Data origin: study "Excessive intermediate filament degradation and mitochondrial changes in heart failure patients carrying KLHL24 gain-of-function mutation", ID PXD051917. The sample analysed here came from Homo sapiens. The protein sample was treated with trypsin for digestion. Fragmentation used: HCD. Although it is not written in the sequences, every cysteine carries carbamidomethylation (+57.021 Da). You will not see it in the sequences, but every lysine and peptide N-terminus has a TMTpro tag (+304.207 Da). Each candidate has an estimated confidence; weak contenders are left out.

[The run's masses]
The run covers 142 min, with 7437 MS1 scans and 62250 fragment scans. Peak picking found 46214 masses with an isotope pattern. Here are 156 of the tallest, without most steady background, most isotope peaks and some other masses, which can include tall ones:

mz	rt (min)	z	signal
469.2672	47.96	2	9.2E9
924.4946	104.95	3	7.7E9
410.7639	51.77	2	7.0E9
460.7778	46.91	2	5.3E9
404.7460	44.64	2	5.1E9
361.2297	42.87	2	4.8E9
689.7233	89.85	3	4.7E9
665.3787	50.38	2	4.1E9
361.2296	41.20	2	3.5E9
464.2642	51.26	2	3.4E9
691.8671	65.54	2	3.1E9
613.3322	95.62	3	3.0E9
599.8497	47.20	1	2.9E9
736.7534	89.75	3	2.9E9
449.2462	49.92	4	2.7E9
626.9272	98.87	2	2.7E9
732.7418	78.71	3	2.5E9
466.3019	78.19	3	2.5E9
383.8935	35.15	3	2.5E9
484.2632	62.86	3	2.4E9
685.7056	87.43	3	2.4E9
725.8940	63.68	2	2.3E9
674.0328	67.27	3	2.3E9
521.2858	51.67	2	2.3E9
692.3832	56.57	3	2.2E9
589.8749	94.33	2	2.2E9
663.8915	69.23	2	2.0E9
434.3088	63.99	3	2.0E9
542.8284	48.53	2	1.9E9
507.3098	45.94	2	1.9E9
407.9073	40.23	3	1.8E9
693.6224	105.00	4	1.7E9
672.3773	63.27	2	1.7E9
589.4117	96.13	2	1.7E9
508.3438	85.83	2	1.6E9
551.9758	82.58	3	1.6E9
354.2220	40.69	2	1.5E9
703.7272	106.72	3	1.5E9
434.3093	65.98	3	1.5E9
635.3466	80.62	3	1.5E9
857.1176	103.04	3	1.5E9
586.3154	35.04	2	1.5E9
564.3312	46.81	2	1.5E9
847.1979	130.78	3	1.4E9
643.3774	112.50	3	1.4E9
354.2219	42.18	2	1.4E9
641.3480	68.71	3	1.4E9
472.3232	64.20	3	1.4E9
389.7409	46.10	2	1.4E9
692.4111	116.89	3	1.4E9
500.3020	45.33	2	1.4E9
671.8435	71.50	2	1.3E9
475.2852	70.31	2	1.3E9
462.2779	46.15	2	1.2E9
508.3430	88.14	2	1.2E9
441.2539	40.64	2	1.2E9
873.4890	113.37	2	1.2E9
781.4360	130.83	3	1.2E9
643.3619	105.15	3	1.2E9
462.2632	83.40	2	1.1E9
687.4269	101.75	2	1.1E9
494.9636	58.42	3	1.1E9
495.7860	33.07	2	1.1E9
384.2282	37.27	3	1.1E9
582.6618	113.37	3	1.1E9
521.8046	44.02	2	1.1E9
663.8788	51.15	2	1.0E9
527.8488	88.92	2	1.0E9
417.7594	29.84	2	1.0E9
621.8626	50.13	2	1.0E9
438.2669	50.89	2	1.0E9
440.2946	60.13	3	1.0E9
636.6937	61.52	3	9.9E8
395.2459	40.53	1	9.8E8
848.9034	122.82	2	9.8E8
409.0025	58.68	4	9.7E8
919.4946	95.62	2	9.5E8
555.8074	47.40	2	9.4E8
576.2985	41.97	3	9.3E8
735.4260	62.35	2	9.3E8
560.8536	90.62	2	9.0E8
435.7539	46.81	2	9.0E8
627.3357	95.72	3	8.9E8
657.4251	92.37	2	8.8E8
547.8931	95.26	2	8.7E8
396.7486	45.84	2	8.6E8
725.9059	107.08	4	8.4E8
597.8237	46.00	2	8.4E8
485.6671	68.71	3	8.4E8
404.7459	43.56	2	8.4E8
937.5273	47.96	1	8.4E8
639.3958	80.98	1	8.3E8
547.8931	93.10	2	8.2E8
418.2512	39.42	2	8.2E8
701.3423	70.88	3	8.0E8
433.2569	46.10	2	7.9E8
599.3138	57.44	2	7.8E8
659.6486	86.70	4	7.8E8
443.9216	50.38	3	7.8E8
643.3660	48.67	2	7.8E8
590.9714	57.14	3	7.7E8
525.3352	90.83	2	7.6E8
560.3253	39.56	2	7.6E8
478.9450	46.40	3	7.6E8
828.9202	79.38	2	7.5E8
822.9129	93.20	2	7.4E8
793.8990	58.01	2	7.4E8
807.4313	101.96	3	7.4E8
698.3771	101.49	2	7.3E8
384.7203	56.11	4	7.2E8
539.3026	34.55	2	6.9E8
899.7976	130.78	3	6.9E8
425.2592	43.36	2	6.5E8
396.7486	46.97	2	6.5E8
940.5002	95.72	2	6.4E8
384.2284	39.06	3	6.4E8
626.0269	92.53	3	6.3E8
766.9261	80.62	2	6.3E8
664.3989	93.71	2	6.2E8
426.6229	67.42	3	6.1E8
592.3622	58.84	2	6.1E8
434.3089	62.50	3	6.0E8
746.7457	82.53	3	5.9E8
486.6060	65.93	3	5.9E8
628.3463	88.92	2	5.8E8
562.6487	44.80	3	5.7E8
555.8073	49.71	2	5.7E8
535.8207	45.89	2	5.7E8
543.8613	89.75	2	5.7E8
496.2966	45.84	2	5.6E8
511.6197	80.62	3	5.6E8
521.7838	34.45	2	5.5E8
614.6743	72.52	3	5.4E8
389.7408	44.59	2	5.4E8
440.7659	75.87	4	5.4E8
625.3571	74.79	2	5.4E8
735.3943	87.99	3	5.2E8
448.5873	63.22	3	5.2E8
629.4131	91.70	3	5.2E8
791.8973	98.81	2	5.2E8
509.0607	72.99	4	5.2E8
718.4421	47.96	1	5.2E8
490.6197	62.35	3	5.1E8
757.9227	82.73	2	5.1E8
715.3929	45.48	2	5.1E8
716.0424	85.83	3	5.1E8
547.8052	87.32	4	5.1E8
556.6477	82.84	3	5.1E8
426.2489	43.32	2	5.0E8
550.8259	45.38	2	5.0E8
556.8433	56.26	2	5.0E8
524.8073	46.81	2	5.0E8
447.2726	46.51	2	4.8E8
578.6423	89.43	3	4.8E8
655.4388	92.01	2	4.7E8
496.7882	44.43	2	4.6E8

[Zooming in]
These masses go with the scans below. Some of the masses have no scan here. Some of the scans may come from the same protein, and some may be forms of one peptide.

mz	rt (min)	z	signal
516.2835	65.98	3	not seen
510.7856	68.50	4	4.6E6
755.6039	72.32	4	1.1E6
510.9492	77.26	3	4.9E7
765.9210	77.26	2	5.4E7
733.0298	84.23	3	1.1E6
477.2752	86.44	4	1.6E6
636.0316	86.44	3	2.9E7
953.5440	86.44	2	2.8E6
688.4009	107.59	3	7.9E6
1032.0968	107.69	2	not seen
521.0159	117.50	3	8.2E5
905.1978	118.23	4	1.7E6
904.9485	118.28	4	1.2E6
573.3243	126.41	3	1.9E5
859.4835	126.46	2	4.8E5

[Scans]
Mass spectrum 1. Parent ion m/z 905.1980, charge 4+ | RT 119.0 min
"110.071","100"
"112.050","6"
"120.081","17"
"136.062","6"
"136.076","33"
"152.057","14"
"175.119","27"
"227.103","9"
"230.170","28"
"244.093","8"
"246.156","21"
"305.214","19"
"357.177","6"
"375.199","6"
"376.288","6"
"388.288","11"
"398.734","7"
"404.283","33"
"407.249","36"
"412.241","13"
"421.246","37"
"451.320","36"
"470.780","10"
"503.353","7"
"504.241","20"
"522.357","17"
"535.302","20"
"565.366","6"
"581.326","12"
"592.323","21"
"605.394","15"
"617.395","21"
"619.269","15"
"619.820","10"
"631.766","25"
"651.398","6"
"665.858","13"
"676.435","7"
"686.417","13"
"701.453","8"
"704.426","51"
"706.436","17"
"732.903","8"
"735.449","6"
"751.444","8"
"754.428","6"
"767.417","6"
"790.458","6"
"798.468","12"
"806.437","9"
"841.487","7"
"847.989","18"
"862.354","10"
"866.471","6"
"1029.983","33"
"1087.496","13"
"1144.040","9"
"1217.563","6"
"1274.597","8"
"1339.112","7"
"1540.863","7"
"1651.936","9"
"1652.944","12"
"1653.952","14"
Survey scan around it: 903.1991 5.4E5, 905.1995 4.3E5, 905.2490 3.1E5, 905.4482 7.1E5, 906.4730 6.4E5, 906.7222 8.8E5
Likeliest peptide: VVNSHVENFLDGALVLEVDERDQDDEEAR selected as M+1
Probability: 0.99
Marked peaks:
- 110.07: immonium H
- 120.08: immonium F
- 175.12: y1+
- 244.09: int. EN
- 246.16: y2+
- 305.21: whole tag
- 357.18: int. LDGA
- 375.20: y3+
- 376.29: a1+
- 404.28: b1+
- 412.24: b5-H2O++
- 421.25: b5++
- 470.78: b6++
- 503.35: b2+
- 504.24: y4+
- 535.30: b7++
- 592.32: b8++
- 617.40: b3+
- 619.27: y5+
- 631.77: y10++
- 665.86: b9++
- 676.44: a4+
- 686.42: b4-H2O+
- 704.43: b4+
- 841.49: b5+
- 862.35: y7+
- 1029.98: y18++
- 1087.50: y19++
- 1144.04: y20++
- 1217.56: y21++
- 1274.60: y22++
- 1339.11: y23++

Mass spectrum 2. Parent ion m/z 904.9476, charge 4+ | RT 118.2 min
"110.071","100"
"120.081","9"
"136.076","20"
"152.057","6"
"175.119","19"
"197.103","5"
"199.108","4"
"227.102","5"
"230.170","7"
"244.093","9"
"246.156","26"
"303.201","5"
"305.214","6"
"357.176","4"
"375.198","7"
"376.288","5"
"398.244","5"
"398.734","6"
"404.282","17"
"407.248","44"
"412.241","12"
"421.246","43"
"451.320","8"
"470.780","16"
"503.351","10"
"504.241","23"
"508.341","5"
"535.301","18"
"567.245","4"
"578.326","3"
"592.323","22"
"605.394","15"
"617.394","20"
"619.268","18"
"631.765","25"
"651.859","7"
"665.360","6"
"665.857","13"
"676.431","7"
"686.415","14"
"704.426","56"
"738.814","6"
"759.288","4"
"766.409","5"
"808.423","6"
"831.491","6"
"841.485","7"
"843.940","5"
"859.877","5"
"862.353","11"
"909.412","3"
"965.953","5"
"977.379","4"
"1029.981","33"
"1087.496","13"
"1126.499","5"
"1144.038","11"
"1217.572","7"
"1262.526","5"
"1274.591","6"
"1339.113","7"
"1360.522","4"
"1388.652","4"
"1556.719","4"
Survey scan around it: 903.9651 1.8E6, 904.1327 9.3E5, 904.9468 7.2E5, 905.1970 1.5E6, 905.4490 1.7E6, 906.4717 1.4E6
Likeliest peptide: VVNSHVENFLDGALVLEVDERDQDDEEAR
Probability: 0.99
Marked peaks:
- 110.07: immonium H
- 120.08: immonium F
- 175.12: y1+
- 244.09: int. EN
- 246.16: y2+
- 305.21: whole tag
- 357.18: int. LDGA
- 375.20: y3+
- 376.29: a1+
- 404.28: b1+
- 412.24: b5-H2O++
- 421.25: b5++
- 470.78: b6++
- 503.35: b2+
- 504.24: y4+
- 535.30: b7++
- 567.25: y9++
- 592.32: b8++
- 617.39: b3+
- 619.27: y5+
- 631.77: y10++
- 665.86: b9++
- 676.43: a4+
- 686.42: b4-H2O+
- 704.43: b4+
- 738.81: y12++
- 808.42: b12++
- 841.49: b5+
- 843.94: b13++
- 859.88: y14++
- 862.35: y7+
- 909.41: y15++
- 965.95: y16++
- 977.38: y8+
- 1029.98: y18++
- 1087.50: y19++
- 1144.04: y20++
- 1217.57: y21++
- 1262.53: y10+
- 1274.59: y22++
- 1339.11: y23++
- 1360.52: y11-NH3+
- 1388.65: y24++

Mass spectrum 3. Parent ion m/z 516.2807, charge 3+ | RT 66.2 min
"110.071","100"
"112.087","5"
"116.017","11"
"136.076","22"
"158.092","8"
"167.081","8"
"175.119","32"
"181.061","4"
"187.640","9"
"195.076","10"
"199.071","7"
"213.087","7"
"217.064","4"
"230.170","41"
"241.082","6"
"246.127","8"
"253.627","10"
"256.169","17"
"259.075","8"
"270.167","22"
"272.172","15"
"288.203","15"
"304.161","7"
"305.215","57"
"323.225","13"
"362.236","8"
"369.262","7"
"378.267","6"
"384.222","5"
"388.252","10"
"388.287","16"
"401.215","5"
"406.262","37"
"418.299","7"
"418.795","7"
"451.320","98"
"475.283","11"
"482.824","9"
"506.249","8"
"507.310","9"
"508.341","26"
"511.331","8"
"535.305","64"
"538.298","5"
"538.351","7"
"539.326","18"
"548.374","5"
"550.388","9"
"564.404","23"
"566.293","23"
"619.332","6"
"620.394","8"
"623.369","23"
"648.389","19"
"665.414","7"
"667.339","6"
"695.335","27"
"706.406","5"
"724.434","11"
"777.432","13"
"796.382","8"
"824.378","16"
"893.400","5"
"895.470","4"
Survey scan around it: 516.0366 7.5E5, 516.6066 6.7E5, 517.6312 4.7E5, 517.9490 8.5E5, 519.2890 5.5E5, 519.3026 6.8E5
Likeliest peptide: TEIEM(ox)DGK
Probability: 0.99
Marked peaks:
- 305.22: whole tag
- 378.27: a1+
- 406.26: b1+
- 451.32: y1+
- 507.31: a2+
- 508.34: y2+
- 535.31: b2+
- 620.39: a3+
- 623.37: y3+
- 648.39: b3+
- 706.41: y4-CH4SO+
- 777.43: b4+

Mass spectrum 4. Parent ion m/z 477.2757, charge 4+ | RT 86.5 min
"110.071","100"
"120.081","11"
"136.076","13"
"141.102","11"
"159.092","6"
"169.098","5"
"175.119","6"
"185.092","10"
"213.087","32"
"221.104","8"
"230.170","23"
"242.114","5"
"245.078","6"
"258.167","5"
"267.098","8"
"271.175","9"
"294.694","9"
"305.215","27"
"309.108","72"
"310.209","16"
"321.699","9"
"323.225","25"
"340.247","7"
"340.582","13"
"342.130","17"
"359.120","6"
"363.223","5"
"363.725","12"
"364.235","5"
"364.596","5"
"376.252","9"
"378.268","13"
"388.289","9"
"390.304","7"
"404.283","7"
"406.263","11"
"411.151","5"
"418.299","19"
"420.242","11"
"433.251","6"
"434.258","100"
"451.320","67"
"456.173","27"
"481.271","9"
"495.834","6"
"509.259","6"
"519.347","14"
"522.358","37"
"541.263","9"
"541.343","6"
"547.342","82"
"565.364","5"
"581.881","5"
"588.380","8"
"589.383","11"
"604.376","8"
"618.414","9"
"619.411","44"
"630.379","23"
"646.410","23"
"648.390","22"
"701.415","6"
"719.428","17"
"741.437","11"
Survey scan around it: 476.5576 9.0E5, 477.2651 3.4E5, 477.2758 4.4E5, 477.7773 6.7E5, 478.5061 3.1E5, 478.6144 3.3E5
Likeliest peptide: ELTAPDENIPAK
Probability: 0.99
Marked peaks:
- 305.22: whole tag
- 310.21: y3++
- 342.13: int. PDE
- 359.12: int. DEN
- 406.26: a1+
- 434.26: b1+
- 451.32: y1+
- 456.17: int. PDEN
- 519.35: a2+
- 522.36: y2+
- 547.34: b2+
- 619.41: y3+
- 630.38: b3-H2O+
- 648.39: b3+
- 701.42: b4-H2O+
- 719.43: b4+

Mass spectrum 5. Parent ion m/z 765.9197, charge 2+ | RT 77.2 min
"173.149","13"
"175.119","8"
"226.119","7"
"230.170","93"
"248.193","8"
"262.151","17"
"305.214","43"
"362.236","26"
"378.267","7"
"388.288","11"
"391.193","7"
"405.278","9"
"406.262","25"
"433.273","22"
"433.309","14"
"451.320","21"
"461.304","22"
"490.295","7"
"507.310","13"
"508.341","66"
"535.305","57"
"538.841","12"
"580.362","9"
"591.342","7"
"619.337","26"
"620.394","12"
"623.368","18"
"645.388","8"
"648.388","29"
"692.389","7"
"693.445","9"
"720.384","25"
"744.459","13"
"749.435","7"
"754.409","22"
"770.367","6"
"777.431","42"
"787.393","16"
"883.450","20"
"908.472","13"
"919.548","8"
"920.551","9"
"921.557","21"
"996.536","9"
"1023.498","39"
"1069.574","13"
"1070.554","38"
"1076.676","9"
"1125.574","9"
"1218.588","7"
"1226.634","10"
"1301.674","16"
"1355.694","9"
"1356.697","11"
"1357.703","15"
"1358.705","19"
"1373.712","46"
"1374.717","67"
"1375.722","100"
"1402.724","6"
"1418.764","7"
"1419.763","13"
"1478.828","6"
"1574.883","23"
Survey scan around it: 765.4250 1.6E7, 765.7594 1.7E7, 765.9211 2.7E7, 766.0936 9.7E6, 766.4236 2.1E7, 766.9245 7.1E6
Relative to scan 3, the neutral mass is about 16.00 Da lighter. The peaks in common include that scan's b1+, b2+, b3+, b4+, y1+, y2+ and y3+.
Likeliest peptide: TEIEMDGK
Probability: 0.99
Marked peaks:
- 305.21: whole tag
- 378.27: a1+
- 406.26: b1+
- 433.31: y1-H2O+
- 451.32: y1+
- 507.31: a2+
- 508.34: y2+
- 535.31: b2+
- 620.39: a3+
- 623.37: y3+
- 648.39: b3+
- 749.44: a4+
- 754.41: y4+
- 777.43: b4+
- 883.45: y5+
- 908.47: b5+
- 996.54: y6+
- 1023.50: b6+
- 1125.57: y7+

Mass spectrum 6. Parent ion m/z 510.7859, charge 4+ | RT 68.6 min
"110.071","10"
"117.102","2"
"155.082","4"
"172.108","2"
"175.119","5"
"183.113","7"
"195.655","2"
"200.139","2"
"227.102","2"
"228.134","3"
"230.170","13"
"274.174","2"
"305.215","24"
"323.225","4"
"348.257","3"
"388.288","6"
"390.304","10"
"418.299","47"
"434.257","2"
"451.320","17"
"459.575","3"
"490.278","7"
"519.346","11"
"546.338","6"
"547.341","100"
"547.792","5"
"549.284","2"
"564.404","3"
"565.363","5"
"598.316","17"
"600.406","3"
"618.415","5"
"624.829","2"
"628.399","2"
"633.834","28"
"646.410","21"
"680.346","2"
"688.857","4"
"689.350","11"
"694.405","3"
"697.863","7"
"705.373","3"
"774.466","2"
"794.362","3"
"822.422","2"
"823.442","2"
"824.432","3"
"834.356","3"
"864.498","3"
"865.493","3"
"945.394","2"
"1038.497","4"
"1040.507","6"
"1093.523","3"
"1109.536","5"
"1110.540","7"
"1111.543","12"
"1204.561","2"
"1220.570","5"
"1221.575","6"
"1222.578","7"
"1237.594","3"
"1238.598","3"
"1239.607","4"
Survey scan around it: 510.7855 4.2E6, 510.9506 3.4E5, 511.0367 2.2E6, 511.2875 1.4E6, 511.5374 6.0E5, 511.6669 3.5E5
Likeliest peptide: LEVQATDREENK
Probability: 0.99
Marked peaks:
- 200.14: int. VQ-CO
- 228.13: int. VQ
- 305.22: whole tag
- 390.30: a1+
- 418.30: b1+
- 451.32: y1+
- 490.28: y5++
- 519.35: a2+
- 547.34: b2+
- 547.79: y6++
- 565.36: y2+
- 598.32: y7++
- 618.42: a3+
- 624.83: y8-H2O++
- 628.40: b3-H2O+
- 633.83: y8++
- 646.41: b3+
- 688.86: y9-H2O++
- 689.35: y9-NH3++
- 694.41: y3+
- 697.86: y9++
- 774.47: b4+
- 823.44: y4+

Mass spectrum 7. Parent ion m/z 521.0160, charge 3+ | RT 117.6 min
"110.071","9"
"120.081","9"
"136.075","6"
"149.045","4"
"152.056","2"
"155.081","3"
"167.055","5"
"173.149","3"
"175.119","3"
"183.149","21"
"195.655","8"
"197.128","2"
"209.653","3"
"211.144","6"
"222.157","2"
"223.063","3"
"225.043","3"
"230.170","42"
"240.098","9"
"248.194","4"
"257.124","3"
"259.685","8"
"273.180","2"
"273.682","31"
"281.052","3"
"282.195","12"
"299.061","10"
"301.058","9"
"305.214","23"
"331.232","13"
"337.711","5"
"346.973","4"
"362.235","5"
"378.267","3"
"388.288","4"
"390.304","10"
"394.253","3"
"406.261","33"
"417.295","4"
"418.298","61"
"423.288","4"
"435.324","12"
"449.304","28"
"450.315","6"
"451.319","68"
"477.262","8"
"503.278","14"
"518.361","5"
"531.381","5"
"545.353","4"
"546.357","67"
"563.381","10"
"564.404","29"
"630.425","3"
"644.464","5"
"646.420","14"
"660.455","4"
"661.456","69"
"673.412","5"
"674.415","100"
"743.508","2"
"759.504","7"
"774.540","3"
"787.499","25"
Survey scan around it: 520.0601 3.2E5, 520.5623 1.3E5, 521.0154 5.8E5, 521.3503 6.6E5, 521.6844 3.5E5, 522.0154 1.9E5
Likeliest peptide: LQQLLPLK
Probability: 0.99
Marked peaks:
- 183.15: int. LP-CO
- 211.14: int. LP
- 257.12: int. QQ
- 305.21: whole tag
- 331.23: y3++
- 390.30: a1+
- 418.30: b1+
- 451.32: y1+
- 518.36: a2+
- 546.36: b2+
- 564.40: y2+
- 646.42: a3+
- 661.46: y3+
- 674.42: b3+
- 759.50: a4+
- 774.54: y4+
- 787.50: b4+

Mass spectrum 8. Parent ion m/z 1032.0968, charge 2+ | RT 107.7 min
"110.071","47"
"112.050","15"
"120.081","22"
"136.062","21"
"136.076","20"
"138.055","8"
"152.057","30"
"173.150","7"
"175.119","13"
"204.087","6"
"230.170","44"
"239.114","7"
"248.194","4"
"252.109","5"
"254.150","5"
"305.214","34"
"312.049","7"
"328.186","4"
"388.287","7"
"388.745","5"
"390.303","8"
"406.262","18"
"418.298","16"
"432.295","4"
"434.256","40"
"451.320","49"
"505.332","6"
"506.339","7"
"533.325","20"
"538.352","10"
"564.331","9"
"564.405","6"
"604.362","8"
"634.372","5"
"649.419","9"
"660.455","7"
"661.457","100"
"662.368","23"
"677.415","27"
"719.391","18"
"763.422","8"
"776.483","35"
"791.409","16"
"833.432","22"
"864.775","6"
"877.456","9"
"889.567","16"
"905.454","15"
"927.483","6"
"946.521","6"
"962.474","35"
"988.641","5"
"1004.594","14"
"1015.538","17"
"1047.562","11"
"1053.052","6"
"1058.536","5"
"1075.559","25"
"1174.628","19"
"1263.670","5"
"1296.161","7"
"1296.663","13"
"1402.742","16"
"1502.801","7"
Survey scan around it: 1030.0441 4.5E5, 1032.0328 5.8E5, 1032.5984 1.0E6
Likeliest peptide: EVEENGIVLDPLK
Probability: 0.99
Marked peaks:
- 305.21: whole tag
- 328.19: int. VLD
- 406.26: a1+
- 434.26: b1+
- 451.32: y1+
- 505.33: a2+
- 533.33: b2+
- 564.41: y2+
- 634.37: a3+
- 661.46: y3+
- 662.37: b3+
- 776.48: y4+
- 791.41: b4+
- 877.46: a5+
- 889.57: y5+
- 905.45: b5+
- 962.47: b6+
- 988.64: y6+
- 1047.56: a7+
- 1058.54: b7-NH3+
- 1075.56: b7+
- 1174.63: b8+
- 1402.74: b10+

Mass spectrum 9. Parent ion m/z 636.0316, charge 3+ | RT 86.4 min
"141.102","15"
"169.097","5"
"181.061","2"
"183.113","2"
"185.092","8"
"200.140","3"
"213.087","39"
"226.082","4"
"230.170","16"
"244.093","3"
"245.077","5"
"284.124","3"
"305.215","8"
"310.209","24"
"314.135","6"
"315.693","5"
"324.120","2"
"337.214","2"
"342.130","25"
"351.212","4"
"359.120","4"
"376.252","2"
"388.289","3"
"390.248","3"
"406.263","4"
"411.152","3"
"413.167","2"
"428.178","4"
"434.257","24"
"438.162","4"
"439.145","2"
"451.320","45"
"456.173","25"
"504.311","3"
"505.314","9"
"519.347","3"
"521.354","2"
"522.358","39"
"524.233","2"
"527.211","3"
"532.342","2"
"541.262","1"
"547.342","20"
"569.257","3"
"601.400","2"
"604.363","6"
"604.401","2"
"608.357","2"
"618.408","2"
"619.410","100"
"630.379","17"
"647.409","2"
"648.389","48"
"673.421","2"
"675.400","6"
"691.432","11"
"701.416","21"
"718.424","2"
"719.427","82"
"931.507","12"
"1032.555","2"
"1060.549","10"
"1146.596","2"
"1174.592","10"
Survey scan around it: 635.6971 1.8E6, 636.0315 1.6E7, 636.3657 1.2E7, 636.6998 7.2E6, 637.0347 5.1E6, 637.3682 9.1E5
The same neutral mass as scan 4, at another charge and at about the same time. The peaks in common include that scan's b1+, b2+, b3+, b4+, y1+, y2+, y3+ and y3++.
Likeliest peptide: ELTAPDENIPAK
Probability: 0.99
Marked peaks:
- 141.10: int. AP-CO
- 169.10: int. AP
- 185.09: int. PD-CO
- 213.09: int. PD
- 226.08: int. EN-H2O
- 244.09: int. EN
- 245.08: int. DE
- 284.12: int. APD
- 305.22: whole tag
- 310.21: y3++
- 324.12: int. PDE-H2O
- 342.13: int. PDE
- 359.12: int. DEN
- 406.26: a1+
- 413.17: int. APDE
- 434.26: b1+
- 451.32: y1+
- 456.17: int. PDEN
- 519.35: a2+
- 522.36: y2+
- 547.34: b2+
- 569.26: int. PDENI
- 601.40: y3-H2O+
- 619.41: y3+
- 630.38: b3-H2O+
- 648.39: b3+
- 691.43: a4+
- 701.42: b4-H2O+
- 719.43: b4+
- 931.51: b6+
- 1032.56: a7+
- 1060.55: b7+
- 1146.60: a8+
- 1174.59: b8+

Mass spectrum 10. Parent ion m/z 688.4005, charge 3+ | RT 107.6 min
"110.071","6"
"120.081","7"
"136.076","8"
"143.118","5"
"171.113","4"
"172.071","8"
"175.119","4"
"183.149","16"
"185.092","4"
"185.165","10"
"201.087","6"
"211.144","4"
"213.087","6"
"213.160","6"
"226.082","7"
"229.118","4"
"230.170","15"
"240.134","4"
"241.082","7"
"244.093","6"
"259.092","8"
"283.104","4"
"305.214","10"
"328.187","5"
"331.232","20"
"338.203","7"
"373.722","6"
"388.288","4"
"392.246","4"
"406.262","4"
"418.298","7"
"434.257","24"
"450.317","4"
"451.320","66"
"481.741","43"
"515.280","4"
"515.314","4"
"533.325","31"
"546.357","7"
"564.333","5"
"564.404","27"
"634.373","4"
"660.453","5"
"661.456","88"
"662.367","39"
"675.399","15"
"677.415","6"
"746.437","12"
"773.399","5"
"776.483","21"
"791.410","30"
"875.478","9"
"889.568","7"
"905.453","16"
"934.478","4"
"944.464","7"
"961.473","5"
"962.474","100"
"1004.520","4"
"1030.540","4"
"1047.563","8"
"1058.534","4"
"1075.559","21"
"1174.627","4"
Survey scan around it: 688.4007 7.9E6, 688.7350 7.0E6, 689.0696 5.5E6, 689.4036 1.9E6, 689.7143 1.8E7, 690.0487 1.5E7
The same neutral mass as scan 8, at another charge and at about the same time. Shared peaks include that scan's b6+, b7+, b8+, y1+, y2+, y3+, y4+ and y5+.
Likeliest peptide: EVEENGIVLDPLK
Probability: 0.99
Marked peaks:
- 143.12: int. GI-CO
- 171.11: int. GI
- 172.07: int. NG
- 183.15: int. PL-CO
- 185.09: int. DP-CO
- 185.17: int. IV-CO
- 211.14: int. PL
- 213.09: int. DP
- 213.16: int. IV
- 226.08: int. EN-H2O
- 229.12: int. VE
- 241.08: int. EE-H2O
- 244.09: int. EN
- 259.09: int. EE
- 305.21: whole tag
- 328.19: int. VLD
- 331.23: y3++
- 406.26: a1+
- 434.26: b1+
- 451.32: y1+
- 515.31: b2-H2O+
- 533.33: b2+
- 564.40: y2+
- 634.37: a3+
- 661.46: y3+
- 662.37: b3+
- 773.40: b4-H2O+
- 776.48: y4+
- 791.41: b4+
- 889.57: y5+
- 905.45: b5+
- 934.48: a6+
- 944.46: b6-H2O+
- 962.47: b6+
- 1047.56: a7+
- 1058.53: b7-NH3+
- 1075.56: b7+
- 1174.63: b8+

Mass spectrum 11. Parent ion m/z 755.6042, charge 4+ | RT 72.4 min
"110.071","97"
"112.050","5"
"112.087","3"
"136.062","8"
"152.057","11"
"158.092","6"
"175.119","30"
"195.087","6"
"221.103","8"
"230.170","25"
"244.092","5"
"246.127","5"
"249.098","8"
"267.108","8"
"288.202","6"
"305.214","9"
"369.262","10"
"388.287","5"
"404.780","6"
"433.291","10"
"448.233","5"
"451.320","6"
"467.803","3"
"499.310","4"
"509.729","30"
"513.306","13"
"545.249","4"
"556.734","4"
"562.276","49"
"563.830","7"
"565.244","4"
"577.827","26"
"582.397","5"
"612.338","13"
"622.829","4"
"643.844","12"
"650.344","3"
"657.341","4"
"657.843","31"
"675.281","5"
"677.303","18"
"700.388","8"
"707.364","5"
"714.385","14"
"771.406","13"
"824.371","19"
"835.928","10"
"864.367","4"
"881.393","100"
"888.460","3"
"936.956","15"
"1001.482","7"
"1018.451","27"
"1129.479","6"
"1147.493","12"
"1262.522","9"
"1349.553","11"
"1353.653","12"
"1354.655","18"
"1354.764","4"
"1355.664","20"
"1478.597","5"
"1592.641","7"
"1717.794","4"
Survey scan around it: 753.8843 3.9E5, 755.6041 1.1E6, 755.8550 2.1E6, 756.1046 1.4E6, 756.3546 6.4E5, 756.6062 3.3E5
Likeliest peptide: KAGCECLNESDEHGFDNCLR
Probability: 0.99
Marked peaks:
- 110.07: immonium H
- 112.09: immonium R-NH3
- 158.09: y1-NH3+
- 175.12: y1+
- 195.09: int. HG
- 244.09: int. NE
- 249.10: int. EH-H2O
- 267.11: int. EH
- 288.20: y2+
- 305.21: whole tag
- 369.26: b1++
- 404.78: b2++
- 433.29: b3++
- 448.23: y3+
- 509.73: y8++
- 513.31: b4++
- 545.25: y4-NH3+
- 562.28: y4+
- 565.24: y9-H2O++
- 577.83: b5++
- 657.84: b6++
- 675.28: y11++
- 677.30: y5+
- 714.39: b7++
- 771.41: b8++
- 824.37: y6+
- 835.93: b9++
- 864.37: y7-NH3+
- 881.39: y7+
- 936.96: b11++
- 1001.48: b12++
- 1018.45: y8+
- 1129.48: y9-H2O+
- 1147.49: y9+
- 1262.52: y10+
- 1349.55: y11+
- 1478.60: y12+
- 1592.64: y13+

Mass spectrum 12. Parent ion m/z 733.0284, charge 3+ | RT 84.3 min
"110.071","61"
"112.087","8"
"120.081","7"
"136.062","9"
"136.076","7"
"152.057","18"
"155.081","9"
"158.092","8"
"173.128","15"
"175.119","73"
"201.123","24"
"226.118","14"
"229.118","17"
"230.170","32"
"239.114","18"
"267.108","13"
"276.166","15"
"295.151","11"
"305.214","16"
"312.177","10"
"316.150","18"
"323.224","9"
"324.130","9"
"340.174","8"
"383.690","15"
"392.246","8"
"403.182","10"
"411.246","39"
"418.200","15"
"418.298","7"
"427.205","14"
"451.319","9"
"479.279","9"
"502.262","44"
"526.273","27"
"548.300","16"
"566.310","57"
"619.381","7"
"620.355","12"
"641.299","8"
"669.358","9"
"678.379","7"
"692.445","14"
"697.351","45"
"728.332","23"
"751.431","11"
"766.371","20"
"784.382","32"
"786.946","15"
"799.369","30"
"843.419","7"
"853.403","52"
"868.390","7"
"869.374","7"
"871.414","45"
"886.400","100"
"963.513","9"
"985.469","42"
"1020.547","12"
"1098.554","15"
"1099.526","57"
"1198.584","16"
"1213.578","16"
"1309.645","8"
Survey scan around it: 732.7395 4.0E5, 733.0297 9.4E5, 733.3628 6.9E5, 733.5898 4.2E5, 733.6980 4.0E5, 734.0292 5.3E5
Likeliest peptide: SSSMSSIDLVSASDDVHR
Probability: 0.99
Marked peaks:
- 110.07: immonium H
- 112.09: immonium R-NH3
- 158.09: y1-NH3+
- 173.13: int. SI-CO
- 175.12: y1+
- 201.12: int. SI
- 229.12: int. ID
- 295.15: y2-NH3+
- 305.21: whole tag
- 312.18: y2+
- 316.15: int. SID
- 392.25: b1+
- 403.18: int. SSID
- 411.25: y3+
- 479.28: b2+
- 526.27: y4+
- 548.30: b3-H2O+
- 566.31: b3+
- 641.30: y5+
- 669.36: a4+
- 697.35: b4+
- 728.33: y6+
- 766.37: b5-H2O+
- 784.38: b5+
- 799.37: y7+
- 843.42: a6+
- 853.40: b6-H2O+
- 868.39: y8-H2O+
- 869.37: y8-NH3+
- 871.41: b6+
- 886.40: y8+
- 985.47: y9+
- 1098.55: y10+
- 1099.53: b8+
- 1213.58: y11+
- 1309.65: y12-NH3+

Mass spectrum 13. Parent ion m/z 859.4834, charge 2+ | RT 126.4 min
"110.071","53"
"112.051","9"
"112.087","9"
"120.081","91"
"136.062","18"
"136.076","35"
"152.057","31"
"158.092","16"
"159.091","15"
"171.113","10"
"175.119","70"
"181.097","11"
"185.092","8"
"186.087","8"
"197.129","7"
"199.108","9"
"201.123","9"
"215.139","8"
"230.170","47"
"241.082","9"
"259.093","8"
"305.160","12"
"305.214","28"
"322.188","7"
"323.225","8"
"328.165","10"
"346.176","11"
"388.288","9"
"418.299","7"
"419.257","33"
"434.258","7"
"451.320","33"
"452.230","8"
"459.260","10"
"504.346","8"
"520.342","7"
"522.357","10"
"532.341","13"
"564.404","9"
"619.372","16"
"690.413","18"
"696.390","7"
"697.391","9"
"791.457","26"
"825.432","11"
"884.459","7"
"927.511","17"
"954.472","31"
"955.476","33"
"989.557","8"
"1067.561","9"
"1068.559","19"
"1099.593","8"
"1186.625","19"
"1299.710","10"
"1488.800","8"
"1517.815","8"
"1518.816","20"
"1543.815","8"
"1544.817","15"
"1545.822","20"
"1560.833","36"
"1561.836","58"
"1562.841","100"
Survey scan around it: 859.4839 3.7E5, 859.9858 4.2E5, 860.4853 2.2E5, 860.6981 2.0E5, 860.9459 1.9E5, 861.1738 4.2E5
Likeliest peptide: NISATPTFLFFR
Probability: 0.99
Marked peaks:
- 112.09: immonium R-NH3
- 120.08: immonium F
- 158.09: y1-NH3+
- 175.12: y1+
- 305.16: y2-NH3+
- 305.21: whole tag
- 322.19: y2+
- 328.17: int. PTF-H2O
- 346.18: int. PTF
- 419.26: b1+
- 452.23: y3-NH3+
- 459.26: int. PTFL
- 504.35: a2+
- 532.34: b2+
- 619.37: b3+
- 690.41: b4+
- 791.46: b5+
- 927.51: y7+
- 989.56: b7+
- 1099.59: y9+
- 1186.63: y10+
- 1299.71: y11+

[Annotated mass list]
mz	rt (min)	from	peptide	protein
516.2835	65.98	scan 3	TEIEM(ox)DGK	SLC8A1
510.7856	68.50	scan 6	LEVQATDREENK	TOP1
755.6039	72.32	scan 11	KAGCECLNESDEHGFDNCLR	TXNL1
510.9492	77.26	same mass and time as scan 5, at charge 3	TEIEMDGK	SLC8A1
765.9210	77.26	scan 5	TEIEMDGK	SLC8A1
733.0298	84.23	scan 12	SSSMSSIDLVSASDDVHR	CERT1
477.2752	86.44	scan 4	ELTAPDENIPAK	TOP1
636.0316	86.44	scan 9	ELTAPDENIPAK	TOP1
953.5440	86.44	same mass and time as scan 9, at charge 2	ELTAPDENIPAK	TOP1
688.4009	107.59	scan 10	EVEENGIVLDPLK	CERT1
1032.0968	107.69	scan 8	EVEENGIVLDPLK	CERT1
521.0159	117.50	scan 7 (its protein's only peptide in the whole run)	LQQLLPLK	GGCX (rests on one peptide)
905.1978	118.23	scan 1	VVNSHVENFLDGALVLEVDERDQDDEEAR selected as M+1	SLC8A1
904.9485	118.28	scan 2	VVNSHVENFLDGALVLEVDERDQDDEEAR	SLC8A1
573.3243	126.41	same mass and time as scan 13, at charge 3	NISATPTFLFFR	TXNL1
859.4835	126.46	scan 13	NISATPTFLFFR	TXNL1

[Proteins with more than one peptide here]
- Scans 1, 2, 3 and 5: 2 peptides of Sodium/calcium exchanger 1 (SLC8A1, P32418). These scans cover residues 287-323 of its 973 residues.
- Scans 4, 6 and 9: 2 peptides of DNA topoisomerase 1 (TOP1, P11387). These scans cover residues 604-615 and 701-712 of its 765 residues.
- Scans 8, 10 and 12: 2 peptides of Ceramide transfer protein (CERT1, Q9Y5P4). These scans cover residues 375-392 and 433-445 of its 624 residues.
- Scans 11 and 13: 2 peptides of Thioredoxin-like protein 1 (TXNL1, O43396). These scans cover residues 72-83 and 132-151 of its 289 residues.